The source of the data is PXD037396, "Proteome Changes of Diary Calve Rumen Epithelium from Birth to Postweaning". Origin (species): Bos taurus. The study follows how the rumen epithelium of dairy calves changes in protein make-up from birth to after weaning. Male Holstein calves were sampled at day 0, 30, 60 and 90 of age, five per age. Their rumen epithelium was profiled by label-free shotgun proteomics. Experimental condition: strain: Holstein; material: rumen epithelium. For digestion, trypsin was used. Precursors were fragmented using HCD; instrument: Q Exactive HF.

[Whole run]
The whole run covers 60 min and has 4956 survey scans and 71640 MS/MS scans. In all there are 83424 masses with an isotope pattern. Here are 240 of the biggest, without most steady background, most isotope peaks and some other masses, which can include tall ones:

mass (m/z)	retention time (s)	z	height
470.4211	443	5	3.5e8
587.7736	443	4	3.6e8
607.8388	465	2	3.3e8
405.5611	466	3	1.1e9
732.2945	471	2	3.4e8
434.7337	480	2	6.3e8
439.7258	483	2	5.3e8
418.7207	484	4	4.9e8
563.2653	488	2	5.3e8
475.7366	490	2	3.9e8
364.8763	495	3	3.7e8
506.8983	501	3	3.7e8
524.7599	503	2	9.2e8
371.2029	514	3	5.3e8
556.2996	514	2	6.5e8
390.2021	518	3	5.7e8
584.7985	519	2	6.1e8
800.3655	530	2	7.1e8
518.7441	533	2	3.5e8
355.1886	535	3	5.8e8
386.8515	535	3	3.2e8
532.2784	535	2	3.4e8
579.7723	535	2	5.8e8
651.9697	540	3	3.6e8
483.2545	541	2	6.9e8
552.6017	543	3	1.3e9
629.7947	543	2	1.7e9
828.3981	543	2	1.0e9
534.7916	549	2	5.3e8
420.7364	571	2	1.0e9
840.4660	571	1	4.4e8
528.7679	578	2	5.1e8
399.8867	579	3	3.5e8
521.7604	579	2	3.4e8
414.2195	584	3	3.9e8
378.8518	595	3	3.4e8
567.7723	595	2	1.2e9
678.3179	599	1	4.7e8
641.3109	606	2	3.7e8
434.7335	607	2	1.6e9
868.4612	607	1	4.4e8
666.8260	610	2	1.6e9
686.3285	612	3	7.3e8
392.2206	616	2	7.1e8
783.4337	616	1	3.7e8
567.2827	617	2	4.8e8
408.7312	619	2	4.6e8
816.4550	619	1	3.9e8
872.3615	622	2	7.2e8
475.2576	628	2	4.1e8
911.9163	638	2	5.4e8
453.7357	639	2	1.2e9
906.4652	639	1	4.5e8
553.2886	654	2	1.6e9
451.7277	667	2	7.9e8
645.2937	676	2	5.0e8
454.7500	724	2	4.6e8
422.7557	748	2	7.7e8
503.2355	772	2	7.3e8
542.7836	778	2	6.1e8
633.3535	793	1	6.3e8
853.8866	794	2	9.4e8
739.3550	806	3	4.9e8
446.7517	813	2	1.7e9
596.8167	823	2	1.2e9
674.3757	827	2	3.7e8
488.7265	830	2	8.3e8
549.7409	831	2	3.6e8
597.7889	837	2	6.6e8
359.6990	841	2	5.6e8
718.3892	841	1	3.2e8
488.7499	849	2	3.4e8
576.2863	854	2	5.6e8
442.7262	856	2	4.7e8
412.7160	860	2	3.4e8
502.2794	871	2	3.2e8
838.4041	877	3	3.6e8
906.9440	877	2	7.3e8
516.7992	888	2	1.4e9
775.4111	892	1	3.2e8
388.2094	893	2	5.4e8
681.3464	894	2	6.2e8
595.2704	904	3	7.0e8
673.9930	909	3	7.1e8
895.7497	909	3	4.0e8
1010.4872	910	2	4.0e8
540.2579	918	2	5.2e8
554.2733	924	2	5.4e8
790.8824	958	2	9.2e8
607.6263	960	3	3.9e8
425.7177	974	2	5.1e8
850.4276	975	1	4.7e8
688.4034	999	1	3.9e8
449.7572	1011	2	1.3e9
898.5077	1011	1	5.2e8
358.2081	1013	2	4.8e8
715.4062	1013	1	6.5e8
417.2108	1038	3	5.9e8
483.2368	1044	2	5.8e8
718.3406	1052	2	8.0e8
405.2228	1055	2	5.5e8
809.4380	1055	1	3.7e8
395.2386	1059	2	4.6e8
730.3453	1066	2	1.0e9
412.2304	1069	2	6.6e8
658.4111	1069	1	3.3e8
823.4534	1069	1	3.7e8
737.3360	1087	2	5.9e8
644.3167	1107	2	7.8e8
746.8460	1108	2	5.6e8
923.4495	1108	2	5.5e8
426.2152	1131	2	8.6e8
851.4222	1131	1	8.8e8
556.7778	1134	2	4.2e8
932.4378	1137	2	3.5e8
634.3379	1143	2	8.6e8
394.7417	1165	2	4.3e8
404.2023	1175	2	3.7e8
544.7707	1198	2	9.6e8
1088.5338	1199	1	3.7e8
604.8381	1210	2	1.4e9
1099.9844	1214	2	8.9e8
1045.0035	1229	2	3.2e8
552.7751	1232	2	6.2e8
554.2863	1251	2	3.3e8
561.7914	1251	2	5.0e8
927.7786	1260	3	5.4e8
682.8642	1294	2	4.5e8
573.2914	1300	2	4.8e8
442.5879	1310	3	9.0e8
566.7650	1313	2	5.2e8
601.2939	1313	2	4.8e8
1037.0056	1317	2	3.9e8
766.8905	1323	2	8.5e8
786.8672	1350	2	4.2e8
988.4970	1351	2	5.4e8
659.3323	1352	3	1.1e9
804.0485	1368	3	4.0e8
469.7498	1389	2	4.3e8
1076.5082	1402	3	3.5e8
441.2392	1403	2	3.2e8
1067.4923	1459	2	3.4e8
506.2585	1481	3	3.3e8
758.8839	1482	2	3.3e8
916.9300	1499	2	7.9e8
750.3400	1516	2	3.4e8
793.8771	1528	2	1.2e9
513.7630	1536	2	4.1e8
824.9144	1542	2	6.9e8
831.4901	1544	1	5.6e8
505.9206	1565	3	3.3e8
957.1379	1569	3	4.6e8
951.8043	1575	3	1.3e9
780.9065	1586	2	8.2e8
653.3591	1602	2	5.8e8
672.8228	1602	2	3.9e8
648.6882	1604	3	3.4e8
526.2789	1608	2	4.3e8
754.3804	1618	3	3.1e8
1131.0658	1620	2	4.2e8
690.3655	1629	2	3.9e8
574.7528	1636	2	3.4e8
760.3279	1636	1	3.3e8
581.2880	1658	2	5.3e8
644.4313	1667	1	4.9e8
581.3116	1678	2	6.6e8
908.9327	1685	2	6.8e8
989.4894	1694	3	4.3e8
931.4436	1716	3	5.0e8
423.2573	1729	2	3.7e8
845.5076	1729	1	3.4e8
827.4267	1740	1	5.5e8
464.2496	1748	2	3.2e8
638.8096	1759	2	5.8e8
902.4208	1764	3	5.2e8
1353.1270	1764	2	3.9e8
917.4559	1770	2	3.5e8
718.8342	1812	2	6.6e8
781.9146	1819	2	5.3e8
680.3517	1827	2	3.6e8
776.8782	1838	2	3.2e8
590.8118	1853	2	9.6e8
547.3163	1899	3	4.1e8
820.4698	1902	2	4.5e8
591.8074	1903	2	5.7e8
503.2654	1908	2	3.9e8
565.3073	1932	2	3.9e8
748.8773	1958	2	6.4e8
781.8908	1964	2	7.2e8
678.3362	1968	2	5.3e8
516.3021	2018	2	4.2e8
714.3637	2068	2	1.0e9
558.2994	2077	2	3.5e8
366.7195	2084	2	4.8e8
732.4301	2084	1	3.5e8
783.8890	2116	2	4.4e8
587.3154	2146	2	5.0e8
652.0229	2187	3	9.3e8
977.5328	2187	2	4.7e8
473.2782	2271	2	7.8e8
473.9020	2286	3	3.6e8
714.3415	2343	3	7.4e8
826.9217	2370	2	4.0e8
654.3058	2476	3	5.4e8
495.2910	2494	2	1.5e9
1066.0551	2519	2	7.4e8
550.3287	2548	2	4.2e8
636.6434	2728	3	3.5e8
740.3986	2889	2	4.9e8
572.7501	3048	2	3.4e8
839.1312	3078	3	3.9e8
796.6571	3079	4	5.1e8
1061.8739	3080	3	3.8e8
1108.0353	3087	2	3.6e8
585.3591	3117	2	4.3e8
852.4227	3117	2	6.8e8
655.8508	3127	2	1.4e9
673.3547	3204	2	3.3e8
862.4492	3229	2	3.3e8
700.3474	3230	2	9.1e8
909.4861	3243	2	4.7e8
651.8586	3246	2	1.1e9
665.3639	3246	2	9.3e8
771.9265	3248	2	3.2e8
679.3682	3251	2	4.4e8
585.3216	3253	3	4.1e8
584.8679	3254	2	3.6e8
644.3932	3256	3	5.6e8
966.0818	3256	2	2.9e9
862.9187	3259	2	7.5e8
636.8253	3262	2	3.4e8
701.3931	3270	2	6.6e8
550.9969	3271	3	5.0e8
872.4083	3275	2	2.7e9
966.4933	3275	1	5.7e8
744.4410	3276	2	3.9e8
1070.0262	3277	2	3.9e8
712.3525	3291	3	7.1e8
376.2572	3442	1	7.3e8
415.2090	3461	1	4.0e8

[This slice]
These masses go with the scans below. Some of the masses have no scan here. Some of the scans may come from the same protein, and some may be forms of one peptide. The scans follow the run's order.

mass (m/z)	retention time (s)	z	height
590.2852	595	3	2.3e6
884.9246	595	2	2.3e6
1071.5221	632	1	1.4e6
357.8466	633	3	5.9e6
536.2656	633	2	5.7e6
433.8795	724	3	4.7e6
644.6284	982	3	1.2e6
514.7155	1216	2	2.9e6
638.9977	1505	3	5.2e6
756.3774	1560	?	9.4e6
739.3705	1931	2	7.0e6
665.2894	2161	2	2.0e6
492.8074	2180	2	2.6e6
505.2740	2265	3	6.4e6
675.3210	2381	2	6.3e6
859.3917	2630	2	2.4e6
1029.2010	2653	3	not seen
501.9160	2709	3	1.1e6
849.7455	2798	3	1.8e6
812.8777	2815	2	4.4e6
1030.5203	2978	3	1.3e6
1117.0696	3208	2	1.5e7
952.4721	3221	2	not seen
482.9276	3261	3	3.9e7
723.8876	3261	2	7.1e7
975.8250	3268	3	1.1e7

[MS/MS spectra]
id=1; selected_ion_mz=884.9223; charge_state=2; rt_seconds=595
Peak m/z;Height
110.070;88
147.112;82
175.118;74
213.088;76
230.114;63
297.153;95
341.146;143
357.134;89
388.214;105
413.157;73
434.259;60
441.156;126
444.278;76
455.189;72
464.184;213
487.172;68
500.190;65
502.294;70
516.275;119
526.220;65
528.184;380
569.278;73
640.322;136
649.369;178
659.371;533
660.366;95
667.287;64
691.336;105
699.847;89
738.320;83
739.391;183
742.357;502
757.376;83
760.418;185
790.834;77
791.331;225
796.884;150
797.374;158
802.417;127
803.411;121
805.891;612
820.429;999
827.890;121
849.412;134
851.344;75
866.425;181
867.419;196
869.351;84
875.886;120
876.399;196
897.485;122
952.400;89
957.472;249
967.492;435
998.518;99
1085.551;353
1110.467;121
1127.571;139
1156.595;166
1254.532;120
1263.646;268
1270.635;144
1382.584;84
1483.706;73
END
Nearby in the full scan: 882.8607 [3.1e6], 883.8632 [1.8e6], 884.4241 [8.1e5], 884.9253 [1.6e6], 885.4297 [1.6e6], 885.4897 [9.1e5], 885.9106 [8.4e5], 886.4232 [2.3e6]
Proposed peptide: ASPDQNASTHTPQSSLK
Match probability: 99%
From: Clathrin interactor 1 (CLINT1, A7Z035)
Interpreted peaks:
mz,ion
110.070,H immonium
147.112,y1
341.146,internal PDQ
434.259,y4
455.189,internal PDQN
526.220,internal PDQNA
659.371,y6
691.336,y13-17(2+)
699.847,y13(2+)
757.376,y14(2+)
760.418,y7
796.884,y15-18(2+)
797.374,y15-17(2+)
805.891,y15(2+)
849.412,y16(2+)
876.399,prec-17(2+)
897.485,y8
998.518,y9
1085.551,y10
1110.467,b11
1156.595,y11
1270.635,y12

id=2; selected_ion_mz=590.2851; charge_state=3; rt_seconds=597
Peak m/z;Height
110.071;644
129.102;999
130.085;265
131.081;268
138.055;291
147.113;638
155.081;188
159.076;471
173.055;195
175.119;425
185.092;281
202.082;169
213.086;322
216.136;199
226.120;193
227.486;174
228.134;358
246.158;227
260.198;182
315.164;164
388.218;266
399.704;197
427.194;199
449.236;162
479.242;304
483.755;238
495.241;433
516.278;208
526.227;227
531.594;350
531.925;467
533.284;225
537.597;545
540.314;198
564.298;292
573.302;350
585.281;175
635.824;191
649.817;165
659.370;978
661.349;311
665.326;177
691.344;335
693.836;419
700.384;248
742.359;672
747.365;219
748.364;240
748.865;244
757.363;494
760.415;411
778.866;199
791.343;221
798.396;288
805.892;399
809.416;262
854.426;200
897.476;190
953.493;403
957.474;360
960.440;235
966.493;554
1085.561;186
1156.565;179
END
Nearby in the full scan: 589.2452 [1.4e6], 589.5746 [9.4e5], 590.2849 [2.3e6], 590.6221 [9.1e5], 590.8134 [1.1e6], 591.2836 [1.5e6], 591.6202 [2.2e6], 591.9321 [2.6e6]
Same neutral mass as scan 1, in a different charge state and at about the same time. Recurring here: that scan's y1, y6, y7, y8, y10, y14(2+) and y15(2+).
Proposed peptide: ASPDQNASTHTPQSSLK
Match probability: 99%
From: Clathrin interactor 1 (CLINT1, A7Z035)
Interpreted peaks:
mz,ion
110.071,H immonium
129.102,y1-18
130.085,y1-17
131.081,a2
147.113,y1
159.076,b2
228.134,a3
260.198,y2
427.194,internal STHT
449.236,y8(2+)
526.227,internal PDQNA
537.597,y15(3+)
635.824,y12(2+)
659.370,y6
691.344,y13-17(2+)
748.364,y14-18(2+)
748.865,y14-17(2+)
757.363,y14(2+)
760.415,y7
805.892,y15(2+)
897.476,y8
1085.561,y10

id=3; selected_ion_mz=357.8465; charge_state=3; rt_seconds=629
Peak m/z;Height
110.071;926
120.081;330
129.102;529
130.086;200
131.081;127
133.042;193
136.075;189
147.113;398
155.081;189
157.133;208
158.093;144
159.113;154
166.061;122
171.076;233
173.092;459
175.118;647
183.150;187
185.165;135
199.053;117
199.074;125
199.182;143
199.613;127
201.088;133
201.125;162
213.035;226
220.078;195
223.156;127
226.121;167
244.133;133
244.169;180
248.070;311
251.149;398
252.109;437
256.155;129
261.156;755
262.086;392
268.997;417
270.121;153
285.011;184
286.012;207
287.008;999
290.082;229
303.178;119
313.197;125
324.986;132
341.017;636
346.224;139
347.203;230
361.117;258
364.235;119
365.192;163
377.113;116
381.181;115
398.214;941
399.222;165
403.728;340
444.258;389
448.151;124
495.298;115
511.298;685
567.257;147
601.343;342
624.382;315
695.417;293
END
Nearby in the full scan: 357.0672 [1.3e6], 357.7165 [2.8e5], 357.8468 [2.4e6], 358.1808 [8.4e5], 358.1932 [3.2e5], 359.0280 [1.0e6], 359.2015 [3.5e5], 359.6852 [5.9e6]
Proposed peptide: SC[Carbamidomethyl]EALLHNK
Match probability: 99%
From: UDP-glucuronosyltransferase (UGT1A6, F6RHS8)
Interpreted peaks:
mz,ion
110.071,H immonium
129.102,y1-18
130.086,y1-17
131.081,y2(2+)
133.042,C(cam) immonium
147.113,y1
199.613,y3(2+)
220.078,a2
244.133,y2-17
248.070,b2
256.155,y4(2+)
261.156,y2
361.117,internal C[Carbamidomethyl]EA
364.235,internal LLH
365.192,internal LHN
377.113,b3
398.214,y3
403.728,y7-18(2+)
448.151,b4
511.298,y4
624.382,y5
695.417,y6

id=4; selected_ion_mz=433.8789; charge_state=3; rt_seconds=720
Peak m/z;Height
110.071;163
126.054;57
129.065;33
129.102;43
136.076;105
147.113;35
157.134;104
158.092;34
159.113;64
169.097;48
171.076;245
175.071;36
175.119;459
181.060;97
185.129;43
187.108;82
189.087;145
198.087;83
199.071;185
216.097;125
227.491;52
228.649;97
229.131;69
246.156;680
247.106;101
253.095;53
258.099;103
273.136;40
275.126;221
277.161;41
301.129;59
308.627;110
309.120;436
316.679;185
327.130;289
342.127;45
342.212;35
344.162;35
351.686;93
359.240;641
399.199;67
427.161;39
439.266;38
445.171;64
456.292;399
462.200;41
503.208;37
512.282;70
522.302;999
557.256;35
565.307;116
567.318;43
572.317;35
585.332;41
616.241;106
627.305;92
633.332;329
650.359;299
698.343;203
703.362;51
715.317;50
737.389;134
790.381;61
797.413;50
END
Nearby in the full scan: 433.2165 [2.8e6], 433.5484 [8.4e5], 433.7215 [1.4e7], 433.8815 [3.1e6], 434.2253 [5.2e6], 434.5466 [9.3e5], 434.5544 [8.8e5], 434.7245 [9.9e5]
Proposed peptide: VSSDNVADLHDK
Match probability: 90%
From: Proteasome subunit beta type-5 (PSMB5, Q32KL2)
Interpreted peaks:
mz,ion
110.071,H immonium
129.102,y1-18
147.113,y1
159.113,a2
169.097,b2-18
187.108,b2
399.199,y3
503.208,b5
512.282,y4
557.256,y10(2+)
627.305,y5
698.343,y6
797.413,y7

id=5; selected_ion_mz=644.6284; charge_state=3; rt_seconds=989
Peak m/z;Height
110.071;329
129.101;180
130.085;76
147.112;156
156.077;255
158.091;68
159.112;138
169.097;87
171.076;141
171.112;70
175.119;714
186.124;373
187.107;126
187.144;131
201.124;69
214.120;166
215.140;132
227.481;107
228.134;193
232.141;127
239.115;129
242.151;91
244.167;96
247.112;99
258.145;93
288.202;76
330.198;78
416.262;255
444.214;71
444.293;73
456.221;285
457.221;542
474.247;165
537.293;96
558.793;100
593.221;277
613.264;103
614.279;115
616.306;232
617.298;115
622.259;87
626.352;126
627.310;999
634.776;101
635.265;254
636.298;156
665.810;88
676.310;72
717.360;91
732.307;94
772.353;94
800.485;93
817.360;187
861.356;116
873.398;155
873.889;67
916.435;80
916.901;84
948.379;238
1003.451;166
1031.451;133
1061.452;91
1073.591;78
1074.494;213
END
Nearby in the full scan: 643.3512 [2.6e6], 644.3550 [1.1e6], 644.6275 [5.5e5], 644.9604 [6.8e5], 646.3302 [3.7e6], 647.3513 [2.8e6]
Compared with scan 4, this peptide measures about 632.25 Da heavier. Recurring here: scan 4's b2. Shifted by that mass, divided by the ion's charge: scan 4's y3 to 1031.451 (y9 here), y10(2+) to 873.398 (y16(2+) here).
Proposed peptide: VSSDNVADLHDKYSGSTH
Match probability: 90%
From: Proteasome subunit beta type-5 (PSMB5, Q32KL2)
Interpreted peaks:
mz,ion
110.071,H immonium
156.077,y1
159.112,a2
169.097,b2-18
187.107,b2
239.115,y2-18
665.810,y12(2+)
772.353,y14(2+)
873.398,y16(2+)
916.901,y17(2+)
1031.451,y9

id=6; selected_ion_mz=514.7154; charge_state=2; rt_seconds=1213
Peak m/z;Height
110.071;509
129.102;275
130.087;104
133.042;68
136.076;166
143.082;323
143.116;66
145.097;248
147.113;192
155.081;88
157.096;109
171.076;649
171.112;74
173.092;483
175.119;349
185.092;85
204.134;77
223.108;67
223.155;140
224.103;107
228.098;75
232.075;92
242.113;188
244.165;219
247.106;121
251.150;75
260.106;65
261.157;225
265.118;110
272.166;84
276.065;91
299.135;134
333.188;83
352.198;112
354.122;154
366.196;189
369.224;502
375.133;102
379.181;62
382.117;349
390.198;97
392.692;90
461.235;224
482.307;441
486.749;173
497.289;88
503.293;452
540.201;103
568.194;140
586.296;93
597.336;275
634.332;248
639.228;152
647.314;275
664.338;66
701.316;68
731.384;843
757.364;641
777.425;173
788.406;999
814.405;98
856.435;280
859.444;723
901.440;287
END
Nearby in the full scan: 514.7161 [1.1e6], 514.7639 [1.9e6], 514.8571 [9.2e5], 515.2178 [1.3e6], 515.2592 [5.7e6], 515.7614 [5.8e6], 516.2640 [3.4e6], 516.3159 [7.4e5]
Proposed peptide: C[Pyro-carbamidomethyl]THWAEGGK
Match probability: 75%
From: C-1-tetrahydrofolate synthase, cytoplasmic (MTHFD1, A4FUD0), if the peptide is right
Interpreted peaks:
mz,ion
110.071,H immonium
129.102,y1-18
130.087,y1-17
147.113,y1
204.134,y2
261.157,y3
354.122,a3
382.117,b3
390.198,y4
392.692,y7(2+)
461.235,y5
540.201,a4
568.194,b4
639.228,b5
647.314,y6

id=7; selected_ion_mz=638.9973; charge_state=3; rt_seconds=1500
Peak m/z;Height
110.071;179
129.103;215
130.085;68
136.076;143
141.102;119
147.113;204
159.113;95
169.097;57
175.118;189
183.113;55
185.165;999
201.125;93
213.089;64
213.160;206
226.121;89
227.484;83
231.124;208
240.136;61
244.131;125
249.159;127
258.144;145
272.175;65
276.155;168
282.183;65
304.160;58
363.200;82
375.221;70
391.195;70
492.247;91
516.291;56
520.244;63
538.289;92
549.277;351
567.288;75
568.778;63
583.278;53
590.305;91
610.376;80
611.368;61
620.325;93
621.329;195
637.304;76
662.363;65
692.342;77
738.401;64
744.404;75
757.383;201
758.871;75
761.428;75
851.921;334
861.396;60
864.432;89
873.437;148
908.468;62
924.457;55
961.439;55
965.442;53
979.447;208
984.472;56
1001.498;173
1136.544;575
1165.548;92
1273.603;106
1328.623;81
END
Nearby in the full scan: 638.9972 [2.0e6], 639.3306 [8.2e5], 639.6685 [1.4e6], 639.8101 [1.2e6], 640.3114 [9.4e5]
Proposed peptide: VISVDKHPDADSLYVEK
Match probability: 99%
From: Tyrosine--tRNA ligase, cytoplasmic (YARS1, Q29465)
Interpreted peaks:
mz,ion
110.071,H immonium
129.103,y1-18
130.085,y1-17
136.076,Y immonium
147.113,y1
183.113,internal IS-18
185.165,a2
201.125,internal IS
213.160,b2
244.131,internal DK
258.144,y2-18
276.155,y2
282.183,b3-18
375.221,y3
520.244,y9(2+)
538.289,y4
568.778,y10(2+)
637.304,y11(2+)
692.342,y12-18(2+)
738.401,y6
758.871,y13(2+)
761.428,b7-18
851.921,y15(2+)
908.468,y16(2+)
924.457,y8
1136.544,y10
1273.603,y11

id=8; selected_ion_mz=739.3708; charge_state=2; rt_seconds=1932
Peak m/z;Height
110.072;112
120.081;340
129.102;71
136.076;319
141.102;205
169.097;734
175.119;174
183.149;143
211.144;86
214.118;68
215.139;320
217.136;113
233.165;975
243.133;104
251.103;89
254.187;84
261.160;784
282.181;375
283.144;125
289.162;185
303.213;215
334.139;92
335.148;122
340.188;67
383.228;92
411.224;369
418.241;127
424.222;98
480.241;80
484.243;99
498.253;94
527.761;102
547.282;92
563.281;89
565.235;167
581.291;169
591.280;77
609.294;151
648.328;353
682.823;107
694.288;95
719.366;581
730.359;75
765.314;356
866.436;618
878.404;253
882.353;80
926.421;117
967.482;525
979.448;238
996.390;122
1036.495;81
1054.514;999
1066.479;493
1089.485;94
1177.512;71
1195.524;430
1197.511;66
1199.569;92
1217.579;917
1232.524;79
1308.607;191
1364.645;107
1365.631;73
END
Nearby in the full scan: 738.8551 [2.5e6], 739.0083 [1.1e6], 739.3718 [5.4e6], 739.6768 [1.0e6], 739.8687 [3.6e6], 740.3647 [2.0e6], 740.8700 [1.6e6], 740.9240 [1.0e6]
Proposed peptide: LFYSTFATEDRK
Match probability: 99%
From: Enoyl-CoA hydratase, mitochondrial (ECHS1, Q58DM8)
Interpreted peaks:
mz,ion
120.081,F immonium
129.102,y1-18
136.076,Y immonium
233.165,a2
251.103,internal YS
261.160,b2
303.213,y2
418.241,y3
424.222,b3
484.243,y8(2+)
527.761,y9(2+)
547.282,y4
609.294,y10(2+)
648.328,y5
682.823,y11(2+)
719.366,y6
730.359,prec-18(2+)
866.436,y7
967.482,y8
1036.495,y9-18
1054.514,y9
1199.569,y10-18
1217.579,y10
1364.645,y11

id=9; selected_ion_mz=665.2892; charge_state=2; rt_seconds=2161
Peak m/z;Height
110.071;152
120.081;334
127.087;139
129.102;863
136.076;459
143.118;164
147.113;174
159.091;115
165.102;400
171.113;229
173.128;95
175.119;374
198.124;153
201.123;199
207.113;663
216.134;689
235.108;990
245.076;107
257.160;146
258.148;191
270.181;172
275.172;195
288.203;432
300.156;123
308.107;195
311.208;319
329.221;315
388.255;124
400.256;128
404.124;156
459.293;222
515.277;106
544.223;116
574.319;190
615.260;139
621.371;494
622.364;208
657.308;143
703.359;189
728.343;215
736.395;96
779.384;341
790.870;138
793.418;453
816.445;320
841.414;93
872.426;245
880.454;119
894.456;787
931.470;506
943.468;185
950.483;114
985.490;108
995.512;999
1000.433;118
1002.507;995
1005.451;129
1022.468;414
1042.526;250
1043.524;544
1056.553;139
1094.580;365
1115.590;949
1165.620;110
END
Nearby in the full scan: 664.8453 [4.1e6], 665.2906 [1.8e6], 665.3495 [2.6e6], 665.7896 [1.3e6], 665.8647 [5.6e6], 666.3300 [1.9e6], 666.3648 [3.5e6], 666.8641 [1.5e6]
Proposed peptide: FC[Carbamidomethyl]QDLPC[Carbamidomethyl]FSR
Match probability: 90%
From: Histone acetyltransferase type B catalytic subunit (HAT1, A0A3S5ZPM2)
Interpreted peaks:
mz,ion
120.081,F immonium
175.119,y1
308.107,b2
779.384,y6
1005.451,y8-17
1022.468,y8
Apparently also in the isolation window: YAVTTGDYGIIR, 2+, precursor 664.84. Ions: b2 235.108, y2 288.203, y5 621.371, y6 736.395, y7 793.418, y9 995.512, y10 1094.580, y11 1165.620

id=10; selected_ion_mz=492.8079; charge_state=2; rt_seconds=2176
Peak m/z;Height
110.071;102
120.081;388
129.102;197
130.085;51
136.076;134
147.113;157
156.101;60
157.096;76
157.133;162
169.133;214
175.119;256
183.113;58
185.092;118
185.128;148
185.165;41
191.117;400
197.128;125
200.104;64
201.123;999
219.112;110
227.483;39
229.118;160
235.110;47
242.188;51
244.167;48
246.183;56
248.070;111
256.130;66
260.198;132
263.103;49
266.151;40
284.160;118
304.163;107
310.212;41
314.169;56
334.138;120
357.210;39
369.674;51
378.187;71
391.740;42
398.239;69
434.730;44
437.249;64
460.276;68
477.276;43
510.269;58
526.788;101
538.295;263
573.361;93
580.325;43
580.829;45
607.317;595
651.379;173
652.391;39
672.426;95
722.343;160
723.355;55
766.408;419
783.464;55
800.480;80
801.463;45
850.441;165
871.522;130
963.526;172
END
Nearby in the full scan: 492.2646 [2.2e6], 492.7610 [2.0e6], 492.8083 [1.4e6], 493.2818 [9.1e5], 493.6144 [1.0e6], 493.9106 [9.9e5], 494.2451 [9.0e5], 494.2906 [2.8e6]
Proposed peptide: LLQGIAELK
Match probability: 85%
From: Consortin, connexin sorting protein (CNST, E1BC04)
Interpreted peaks:
mz,ion
129.102,y1-18
130.085,y1-17
147.113,y1
242.188,y2-18
260.198,y2
460.276,y4
573.361,y5
871.522,y8
Apparently also in the isolation window: DISPVLKDPTSFR, 3+, precursor 492.27. Ions: y1 175.119, b2 229.118, y4 510.269, y5 607.317, y6 722.343, y7 850.441, y8 963.526

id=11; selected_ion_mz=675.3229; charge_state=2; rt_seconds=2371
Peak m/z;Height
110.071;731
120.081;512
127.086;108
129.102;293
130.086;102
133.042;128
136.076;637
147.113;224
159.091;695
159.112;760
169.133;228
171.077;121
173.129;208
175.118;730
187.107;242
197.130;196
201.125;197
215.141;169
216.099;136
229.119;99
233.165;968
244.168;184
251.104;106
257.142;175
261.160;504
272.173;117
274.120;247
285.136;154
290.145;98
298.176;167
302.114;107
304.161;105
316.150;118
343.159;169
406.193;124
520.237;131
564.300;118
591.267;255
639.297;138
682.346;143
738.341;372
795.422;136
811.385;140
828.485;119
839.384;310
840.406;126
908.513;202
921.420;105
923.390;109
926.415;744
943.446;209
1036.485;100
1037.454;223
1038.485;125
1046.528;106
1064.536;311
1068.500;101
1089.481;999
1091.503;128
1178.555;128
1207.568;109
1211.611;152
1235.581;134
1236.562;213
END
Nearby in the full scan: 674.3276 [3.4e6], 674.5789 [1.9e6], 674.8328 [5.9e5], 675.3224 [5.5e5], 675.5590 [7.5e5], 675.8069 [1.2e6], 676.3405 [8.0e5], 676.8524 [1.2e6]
Against scan 8, the neutral mass is about 128.10 Da lighter. Shared peaks include scan 8's b2. Shifted by that mass: that scan's y2 to 175.118 (y1 here), y3 to 290.145 (y2 here), y5 to 520.237 (y4 here), y6 to 591.267 (y5 here), y7 to 738.341 (y6 here).
Proposed peptide: LFYSTFATEDR
Match probability: 99%
From: Enoyl-CoA hydratase, mitochondrial (ECHS1, Q58DM8)
Interpreted peaks:
mz,ion
120.081,F immonium
136.076,Y immonium
175.118,y1
233.165,a2
251.104,internal YS
261.160,b2
290.145,y2
520.237,y4
591.267,y5
738.341,y6
839.384,y7
926.415,y8
1089.481,y9
1236.562,y10

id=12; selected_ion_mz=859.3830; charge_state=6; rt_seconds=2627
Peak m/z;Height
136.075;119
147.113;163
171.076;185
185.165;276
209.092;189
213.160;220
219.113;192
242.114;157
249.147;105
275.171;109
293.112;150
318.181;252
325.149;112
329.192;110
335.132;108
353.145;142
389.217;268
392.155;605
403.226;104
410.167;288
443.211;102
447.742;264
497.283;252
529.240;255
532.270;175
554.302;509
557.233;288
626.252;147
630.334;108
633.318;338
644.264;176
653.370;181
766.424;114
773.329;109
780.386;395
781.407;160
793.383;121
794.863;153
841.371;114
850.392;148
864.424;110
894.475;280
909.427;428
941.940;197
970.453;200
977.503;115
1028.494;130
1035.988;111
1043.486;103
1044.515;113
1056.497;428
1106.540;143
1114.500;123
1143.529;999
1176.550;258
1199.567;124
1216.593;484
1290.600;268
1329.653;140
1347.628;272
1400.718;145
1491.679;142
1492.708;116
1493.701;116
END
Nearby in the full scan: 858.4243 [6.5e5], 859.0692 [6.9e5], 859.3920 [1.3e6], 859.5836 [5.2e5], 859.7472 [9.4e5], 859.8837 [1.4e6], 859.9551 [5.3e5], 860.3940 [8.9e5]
Proposed peptide: no confident match
Part of the spectrum fits: EPGSGFSFEFTEQQK, 2+, precursor 859.39. Ions: y1 147.113, y2 275.171, y4 532.270, y5 633.318, y6 780.386, y7 909.427, y8 1056.497, y9 1143.529, y10 1290.600, y11 1347.628, y13 1491.679

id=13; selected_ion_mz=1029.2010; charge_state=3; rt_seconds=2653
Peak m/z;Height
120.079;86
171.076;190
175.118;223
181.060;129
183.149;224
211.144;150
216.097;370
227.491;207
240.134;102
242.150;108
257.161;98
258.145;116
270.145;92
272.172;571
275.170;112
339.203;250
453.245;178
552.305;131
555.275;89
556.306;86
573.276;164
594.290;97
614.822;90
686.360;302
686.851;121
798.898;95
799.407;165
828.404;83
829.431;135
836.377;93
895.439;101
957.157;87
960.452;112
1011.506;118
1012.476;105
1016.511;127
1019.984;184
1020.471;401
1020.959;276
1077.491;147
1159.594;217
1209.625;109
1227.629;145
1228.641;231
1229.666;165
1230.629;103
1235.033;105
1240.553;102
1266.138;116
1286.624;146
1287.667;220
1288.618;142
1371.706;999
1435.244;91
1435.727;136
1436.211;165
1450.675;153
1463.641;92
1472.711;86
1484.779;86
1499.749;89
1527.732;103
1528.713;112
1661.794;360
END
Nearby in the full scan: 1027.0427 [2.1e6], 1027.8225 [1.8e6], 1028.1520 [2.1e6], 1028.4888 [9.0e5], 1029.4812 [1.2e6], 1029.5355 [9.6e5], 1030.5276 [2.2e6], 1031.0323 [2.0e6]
Proposed peptide: SQPLQNVSTVLQKPNPLYNQNTDMVQK as its M+1 isotope
Match probability: 60%
Next best: SQPLQ[Deamidated]NVSTVLQKPNPLYNQNTDMVQK (25%)
Either deamidation, or the instrument picked a heavier isotope.
From: Clathrin interactor 1 (CLINT1, A7Z035)
Interpreted peaks for the leading candidate:
mz,ion
216.097,b2
257.161,y2-18
258.145,y2-17
275.170,y2
895.439,y15(2+)
957.157,y25(3+)
1077.491,y9
1159.594,y20(2+)
1240.553,y10
1266.138,y22(2+)
1435.244,y25(2+)
1450.675,y12
1661.794,y14

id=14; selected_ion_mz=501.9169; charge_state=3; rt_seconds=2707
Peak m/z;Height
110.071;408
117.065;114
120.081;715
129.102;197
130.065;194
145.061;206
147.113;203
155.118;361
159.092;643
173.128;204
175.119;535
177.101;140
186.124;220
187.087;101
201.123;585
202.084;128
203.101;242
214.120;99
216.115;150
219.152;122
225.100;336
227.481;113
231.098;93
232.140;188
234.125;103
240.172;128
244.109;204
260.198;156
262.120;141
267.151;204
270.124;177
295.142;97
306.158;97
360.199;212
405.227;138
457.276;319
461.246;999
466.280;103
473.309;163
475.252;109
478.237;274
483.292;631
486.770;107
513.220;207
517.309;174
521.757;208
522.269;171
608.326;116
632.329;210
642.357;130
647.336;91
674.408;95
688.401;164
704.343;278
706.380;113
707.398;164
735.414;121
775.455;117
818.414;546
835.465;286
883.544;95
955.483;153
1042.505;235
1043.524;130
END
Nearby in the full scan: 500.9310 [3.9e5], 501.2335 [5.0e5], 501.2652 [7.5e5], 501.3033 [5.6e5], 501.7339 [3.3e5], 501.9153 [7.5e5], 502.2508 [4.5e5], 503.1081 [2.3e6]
Proposed peptide: SGGFLSHWDQLTR
Match probability: 99%
From: Enoyl-CoA hydratase, mitochondrial (ECHS1, Q58DM8)
Interpreted peaks:
mz,ion
110.071,H immonium
117.065,a2
120.081,F immonium
145.061,b2
159.092,W immonium
175.119,y1
186.124,y3-18(2+)
202.084,b3
262.120,internal GGF
478.237,y7(2+)
517.309,y4
521.757,y8(2+)
632.329,y5
818.414,y6
955.483,y7
1042.505,y8

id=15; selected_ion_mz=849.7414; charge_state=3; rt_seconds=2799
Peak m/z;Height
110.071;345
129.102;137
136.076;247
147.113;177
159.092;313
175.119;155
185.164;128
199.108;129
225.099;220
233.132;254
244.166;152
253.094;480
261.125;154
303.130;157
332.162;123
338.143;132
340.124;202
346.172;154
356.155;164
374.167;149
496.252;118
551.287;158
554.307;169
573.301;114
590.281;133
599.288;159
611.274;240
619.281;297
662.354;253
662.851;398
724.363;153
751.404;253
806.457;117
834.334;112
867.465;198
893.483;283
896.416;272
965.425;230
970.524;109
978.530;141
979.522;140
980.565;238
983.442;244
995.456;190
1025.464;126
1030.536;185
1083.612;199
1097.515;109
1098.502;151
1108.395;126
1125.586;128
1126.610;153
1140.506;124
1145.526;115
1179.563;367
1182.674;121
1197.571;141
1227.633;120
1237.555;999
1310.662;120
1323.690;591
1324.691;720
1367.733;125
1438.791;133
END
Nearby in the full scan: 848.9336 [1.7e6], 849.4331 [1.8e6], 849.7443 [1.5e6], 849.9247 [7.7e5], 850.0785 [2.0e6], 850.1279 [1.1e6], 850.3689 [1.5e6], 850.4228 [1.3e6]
Proposed peptide: HSTGIDIGDSLTIPDEFTEDEKK
Match probability: 99%
From: Mitochondrial adenyl nucleotide antiporter SLC25A24 (SLC25A24, A5PJZ1)
Interpreted peaks:
mz,ion
110.071,H immonium
129.102,y1-18
147.113,y1
225.099,b2
496.252,b5
590.281,b12-18(2+)
599.288,b12(2+)
611.274,b6
619.281,y10(2+)
724.363,b7
896.416,b9
965.425,b10-18
983.442,b10
1140.506,y9
1179.563,b12-18
1197.571,b12
1237.555,y10
1310.662,b13
Apparently also in the isolation window: STGGAPTFNITVTMTAK, 2+, precursor 848.93. Ions: b4 303.130, b5 374.167, y5 551.287, y7 751.404, y9 978.530, y12 1323.690

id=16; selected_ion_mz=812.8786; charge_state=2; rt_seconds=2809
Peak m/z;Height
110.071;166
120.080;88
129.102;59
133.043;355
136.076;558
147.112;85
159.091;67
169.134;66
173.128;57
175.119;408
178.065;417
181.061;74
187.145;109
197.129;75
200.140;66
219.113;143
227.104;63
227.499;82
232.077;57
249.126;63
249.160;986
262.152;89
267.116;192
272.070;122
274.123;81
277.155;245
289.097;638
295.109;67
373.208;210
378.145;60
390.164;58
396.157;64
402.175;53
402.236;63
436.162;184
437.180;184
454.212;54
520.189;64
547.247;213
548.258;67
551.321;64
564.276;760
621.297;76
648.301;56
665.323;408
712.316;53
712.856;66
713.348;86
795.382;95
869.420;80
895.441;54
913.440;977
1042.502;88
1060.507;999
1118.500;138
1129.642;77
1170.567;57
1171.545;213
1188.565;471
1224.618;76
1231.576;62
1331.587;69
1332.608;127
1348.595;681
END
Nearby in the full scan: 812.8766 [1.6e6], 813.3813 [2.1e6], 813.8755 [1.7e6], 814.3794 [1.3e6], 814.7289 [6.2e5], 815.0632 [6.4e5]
Proposed peptide: YIC[Carbamidomethyl]QFTFTPYER
Match probability: 99%
From: UDP-glucuronosyltransferase (UGT1A6, F6RHS8)
Interpreted peaks:
mz,ion
120.080,F immonium
133.043,C(cam) immonium
136.076,Y immonium
175.119,y1
249.160,a2
274.123,internal IC[Carbamidomethyl]
277.155,b2
289.097,internal C[Carbamidomethyl]Q
390.164,internal PYE
436.162,internal C[Carbamidomethyl]QF
437.180,b3
547.247,y4-17
564.276,y4
648.301,y5-17
665.323,y5
712.316,b5
913.440,y7
1042.502,y8-18
1060.507,y8
1171.545,y9-17
1188.565,y9
1348.595,y10

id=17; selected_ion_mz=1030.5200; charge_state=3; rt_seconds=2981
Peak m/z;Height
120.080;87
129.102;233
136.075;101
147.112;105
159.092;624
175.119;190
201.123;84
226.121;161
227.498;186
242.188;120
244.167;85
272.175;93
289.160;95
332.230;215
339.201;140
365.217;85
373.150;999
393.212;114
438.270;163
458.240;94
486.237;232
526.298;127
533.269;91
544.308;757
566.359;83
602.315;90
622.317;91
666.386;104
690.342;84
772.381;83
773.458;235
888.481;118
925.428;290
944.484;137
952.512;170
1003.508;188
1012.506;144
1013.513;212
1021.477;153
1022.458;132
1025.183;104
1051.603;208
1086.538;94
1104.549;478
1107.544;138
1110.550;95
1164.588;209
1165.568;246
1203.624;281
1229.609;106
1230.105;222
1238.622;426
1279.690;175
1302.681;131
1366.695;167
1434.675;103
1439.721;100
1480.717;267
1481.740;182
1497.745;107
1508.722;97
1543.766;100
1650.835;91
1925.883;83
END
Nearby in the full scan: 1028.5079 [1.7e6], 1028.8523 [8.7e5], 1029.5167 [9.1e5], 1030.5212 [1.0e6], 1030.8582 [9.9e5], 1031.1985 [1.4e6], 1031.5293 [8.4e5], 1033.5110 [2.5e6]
Proposed peptide: GEWIKPGAIVIDC[Carbamidomethyl]GINYVTDDTKPN[Deamidated]GKK
Match probability: 98%
From: C-1-tetrahydrofolate synthase, cytoplasmic (MTHFD1, A4FUD0)
Interpreted peaks:
mz,ion
129.102,y1-18
136.075,Y immonium
147.112,y1
159.092,W immonium
201.123,internal VT
226.121,internal PGA
242.188,internal IK
332.230,y3
339.201,internal PGAI
373.150,b3
438.270,internal PGAIV
458.240,a4
486.237,b4
526.298,b10(2+)
544.308,y5
602.315,y11(2+)
773.458,y7
888.481,y8
952.512,b9
1003.508,y9
1051.603,b10
1086.538,y10-18
1104.549,y10
1203.624,y11
1229.609,y23-18(2+)
1230.105,y23-17(2+)
1238.622,y23(2+)
1279.690,b12
1302.681,y24(2+)
1366.695,y12
1439.721,b13
1480.717,y13
1650.835,y15
1925.883,y17

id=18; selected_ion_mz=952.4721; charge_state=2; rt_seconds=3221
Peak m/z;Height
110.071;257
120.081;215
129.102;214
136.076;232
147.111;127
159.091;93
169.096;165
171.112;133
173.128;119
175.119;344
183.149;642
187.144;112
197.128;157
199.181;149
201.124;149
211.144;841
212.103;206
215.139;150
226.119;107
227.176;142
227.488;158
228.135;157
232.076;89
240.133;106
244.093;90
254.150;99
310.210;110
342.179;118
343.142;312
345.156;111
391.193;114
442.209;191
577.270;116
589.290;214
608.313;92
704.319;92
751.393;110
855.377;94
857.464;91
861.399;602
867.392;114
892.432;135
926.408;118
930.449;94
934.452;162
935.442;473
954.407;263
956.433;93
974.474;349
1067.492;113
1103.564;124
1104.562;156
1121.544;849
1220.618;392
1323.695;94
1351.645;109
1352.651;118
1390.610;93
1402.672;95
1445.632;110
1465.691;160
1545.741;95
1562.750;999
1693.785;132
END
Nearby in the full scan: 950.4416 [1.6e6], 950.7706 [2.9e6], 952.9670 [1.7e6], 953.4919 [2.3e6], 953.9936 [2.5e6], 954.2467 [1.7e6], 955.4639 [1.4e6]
Proposed peptide: PIMPNMVFIGGINC[Carbamidomethyl]ANR
Match probability: 99%
From: UDP-glucuronosyltransferase (UGT1A6, F6RHS8)
Interpreted peaks:
mz,ion
120.081,F immonium
171.112,internal IG
175.119,y1
183.149,a2
211.144,b2
212.103,internal PN
228.135,internal IN
342.179,b3
343.142,internal MPN
345.156,internal NMV
442.209,internal PNMV
861.399,y8
930.449,b8
974.474,y9
1121.544,y10
1220.618,y11
1351.645,y12
1352.651,y12+i
1465.691,y13
1545.741,y14-17
1562.750,y14
1693.785,y15

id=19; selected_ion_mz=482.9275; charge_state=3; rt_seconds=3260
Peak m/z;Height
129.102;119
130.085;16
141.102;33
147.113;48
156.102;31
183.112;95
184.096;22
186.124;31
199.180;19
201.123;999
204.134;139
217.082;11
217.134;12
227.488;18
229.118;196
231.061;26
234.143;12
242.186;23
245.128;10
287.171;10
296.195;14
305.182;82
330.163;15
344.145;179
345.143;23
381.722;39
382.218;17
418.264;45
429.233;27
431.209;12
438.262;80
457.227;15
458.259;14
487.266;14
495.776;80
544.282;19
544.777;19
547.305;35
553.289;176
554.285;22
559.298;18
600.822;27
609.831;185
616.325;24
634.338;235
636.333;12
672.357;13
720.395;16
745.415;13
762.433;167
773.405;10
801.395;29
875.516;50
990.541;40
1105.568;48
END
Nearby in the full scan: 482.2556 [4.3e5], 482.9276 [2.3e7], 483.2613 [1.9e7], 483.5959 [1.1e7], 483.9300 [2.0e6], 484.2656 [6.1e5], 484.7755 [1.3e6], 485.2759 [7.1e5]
Proposed peptide: DLLDDLKSELTGK
Match probability: 99%
From: Annexin A5 (ANXA5, P81287)
Interpreted peaks:
mz,ion
129.102,y1-18
130.085,y1-17
147.113,y1
186.124,y2-18
201.123,a2
204.134,y2
217.082,internal SE
229.118,b2
231.061,internal DD
242.186,internal LK
287.171,y3-18
305.182,y3
330.163,internal SEL
344.145,internal LDD
381.722,y7(2+)
418.264,y4
429.233,a4
431.209,internal SELT
438.262,y8(2+)
457.227,b4
458.259,internal LKSE
487.266,y9-17(2+)
495.776,y9(2+)
544.282,y10-18(2+)
544.777,y10-17(2+)
547.305,y5
553.289,y10(2+)
600.822,y11-18(2+)
609.831,y11(2+)
616.325,y6-18
634.338,y6
745.415,y7-17
762.433,y7
875.516,y8
990.541,y9
1105.568,y10

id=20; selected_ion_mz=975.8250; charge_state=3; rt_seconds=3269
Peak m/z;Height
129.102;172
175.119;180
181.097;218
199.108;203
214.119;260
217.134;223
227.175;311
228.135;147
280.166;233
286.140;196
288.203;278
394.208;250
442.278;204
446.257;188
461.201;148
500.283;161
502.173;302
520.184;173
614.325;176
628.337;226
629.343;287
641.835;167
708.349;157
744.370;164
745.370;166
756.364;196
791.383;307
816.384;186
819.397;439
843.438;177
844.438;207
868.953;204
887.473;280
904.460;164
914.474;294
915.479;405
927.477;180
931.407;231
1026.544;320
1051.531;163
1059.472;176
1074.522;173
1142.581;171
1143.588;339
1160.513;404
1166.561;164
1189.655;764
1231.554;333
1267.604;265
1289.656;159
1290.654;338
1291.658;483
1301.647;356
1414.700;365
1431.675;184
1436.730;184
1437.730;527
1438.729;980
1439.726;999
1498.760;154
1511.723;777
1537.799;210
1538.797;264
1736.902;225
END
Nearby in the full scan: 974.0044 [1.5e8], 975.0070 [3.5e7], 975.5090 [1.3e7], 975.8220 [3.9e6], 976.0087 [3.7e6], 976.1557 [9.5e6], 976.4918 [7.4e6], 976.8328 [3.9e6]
Proposed peptide: KPTETQELVQQVLSLATQDSDNPDLR
Match probability: 99%
From: a variant or close relative of AP-1 complex subunit beta-1 (AP2B1, Q08DS7)
Interpreted peaks:
mz,ion
175.119,y1
288.203,y2
500.283,y4
614.325,y5
641.835,b11(2+)
816.384,y7
927.477,b8
931.407,y8
1026.544,b9
1059.472,y9
1160.513,y10
1231.554,y11
1431.675,y13

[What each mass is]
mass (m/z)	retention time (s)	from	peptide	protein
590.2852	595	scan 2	ASPDQNASTHTPQSSLK	CLINT1
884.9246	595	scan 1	ASPDQNASTHTPQSSLK	CLINT1
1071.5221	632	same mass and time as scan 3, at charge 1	SC[Carbamidomethyl]EALLHNK	UGT1A6
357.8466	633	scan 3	SC[Carbamidomethyl]EALLHNK	UGT1A6
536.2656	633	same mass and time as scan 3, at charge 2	SC[Carbamidomethyl]EALLHNK	UGT1A6
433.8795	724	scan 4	VSSDNVADLHDK	PSMB5
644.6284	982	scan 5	VSSDNVADLHDKYSGSTH	PSMB5
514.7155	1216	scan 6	C[Pyro-carbamidomethyl]THWAEGGK (uncertain)	MTHFD1, if the peptide is right
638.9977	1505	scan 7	VISVDKHPDADSLYVEK	YARS1
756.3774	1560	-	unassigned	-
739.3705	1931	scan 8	LFYSTFATEDRK	ECHS1
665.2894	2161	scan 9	FC[Carbamidomethyl]QDLPC[Carbamidomethyl]FSR	HAT1
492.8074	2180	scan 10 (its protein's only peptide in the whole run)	LLQGIAELK	CNST (rests on one peptide)
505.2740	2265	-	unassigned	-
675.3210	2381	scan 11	LFYSTFATEDR	ECHS1
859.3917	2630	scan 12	unassigned	-
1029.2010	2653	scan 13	SQPLQNVSTVLQKPNPLYNQNTDMVQK as its M+1 isotope (uncertain)	CLINT1
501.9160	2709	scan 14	SGGFLSHWDQLTR	ECHS1
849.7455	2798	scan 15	HSTGIDIGDSLTIPDEFTEDEKK	SLC25A24
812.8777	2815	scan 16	YIC[Carbamidomethyl]QFTFTPYER	UGT1A6
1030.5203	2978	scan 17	GEWIKPGAIVIDC[Carbamidomethyl]GINYVTDDTKPN[Deamidated]GKK	MTHFD1
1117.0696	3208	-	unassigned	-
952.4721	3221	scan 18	PIMPNMVFIGGINC[Carbamidomethyl]ANR	UGT1A6
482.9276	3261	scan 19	DLLDDLKSELTGK	ANXA5
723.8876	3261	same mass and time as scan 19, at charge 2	DLLDDLKSELTGK	ANXA5
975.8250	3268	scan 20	KPTETQELVQQVLSLATQDSDNPDLR	a variant or close relative of AP2B1

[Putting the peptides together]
- Scans 1, 2 and 13: 2 peptides of Clathrin interactor 1 (CLINT1, A7Z035). These scans cover residues 298-314 and 459-485 of its 643 residues.
- Scans 3, 16 and 18: 3 peptides of UDP-glucuronosyltransferase (UGT1A6, F6RHS8). These scans cover residues 126-134, 221-232 and 267-283 of its 533 residues.
- Scans 4 and 5: 2 peptides of Proteasome subunit beta type-5 (PSMB5, Q32KL2). These scans cover residues 246-263 of its 263 residues.
- Scans 8, 11 and 14: 3 peptides of Enoyl-CoA hydratase, mitochondrial (ECHS1, Q58DM8). These scans cover residues 113-125 and 262-273 of its 290 residues.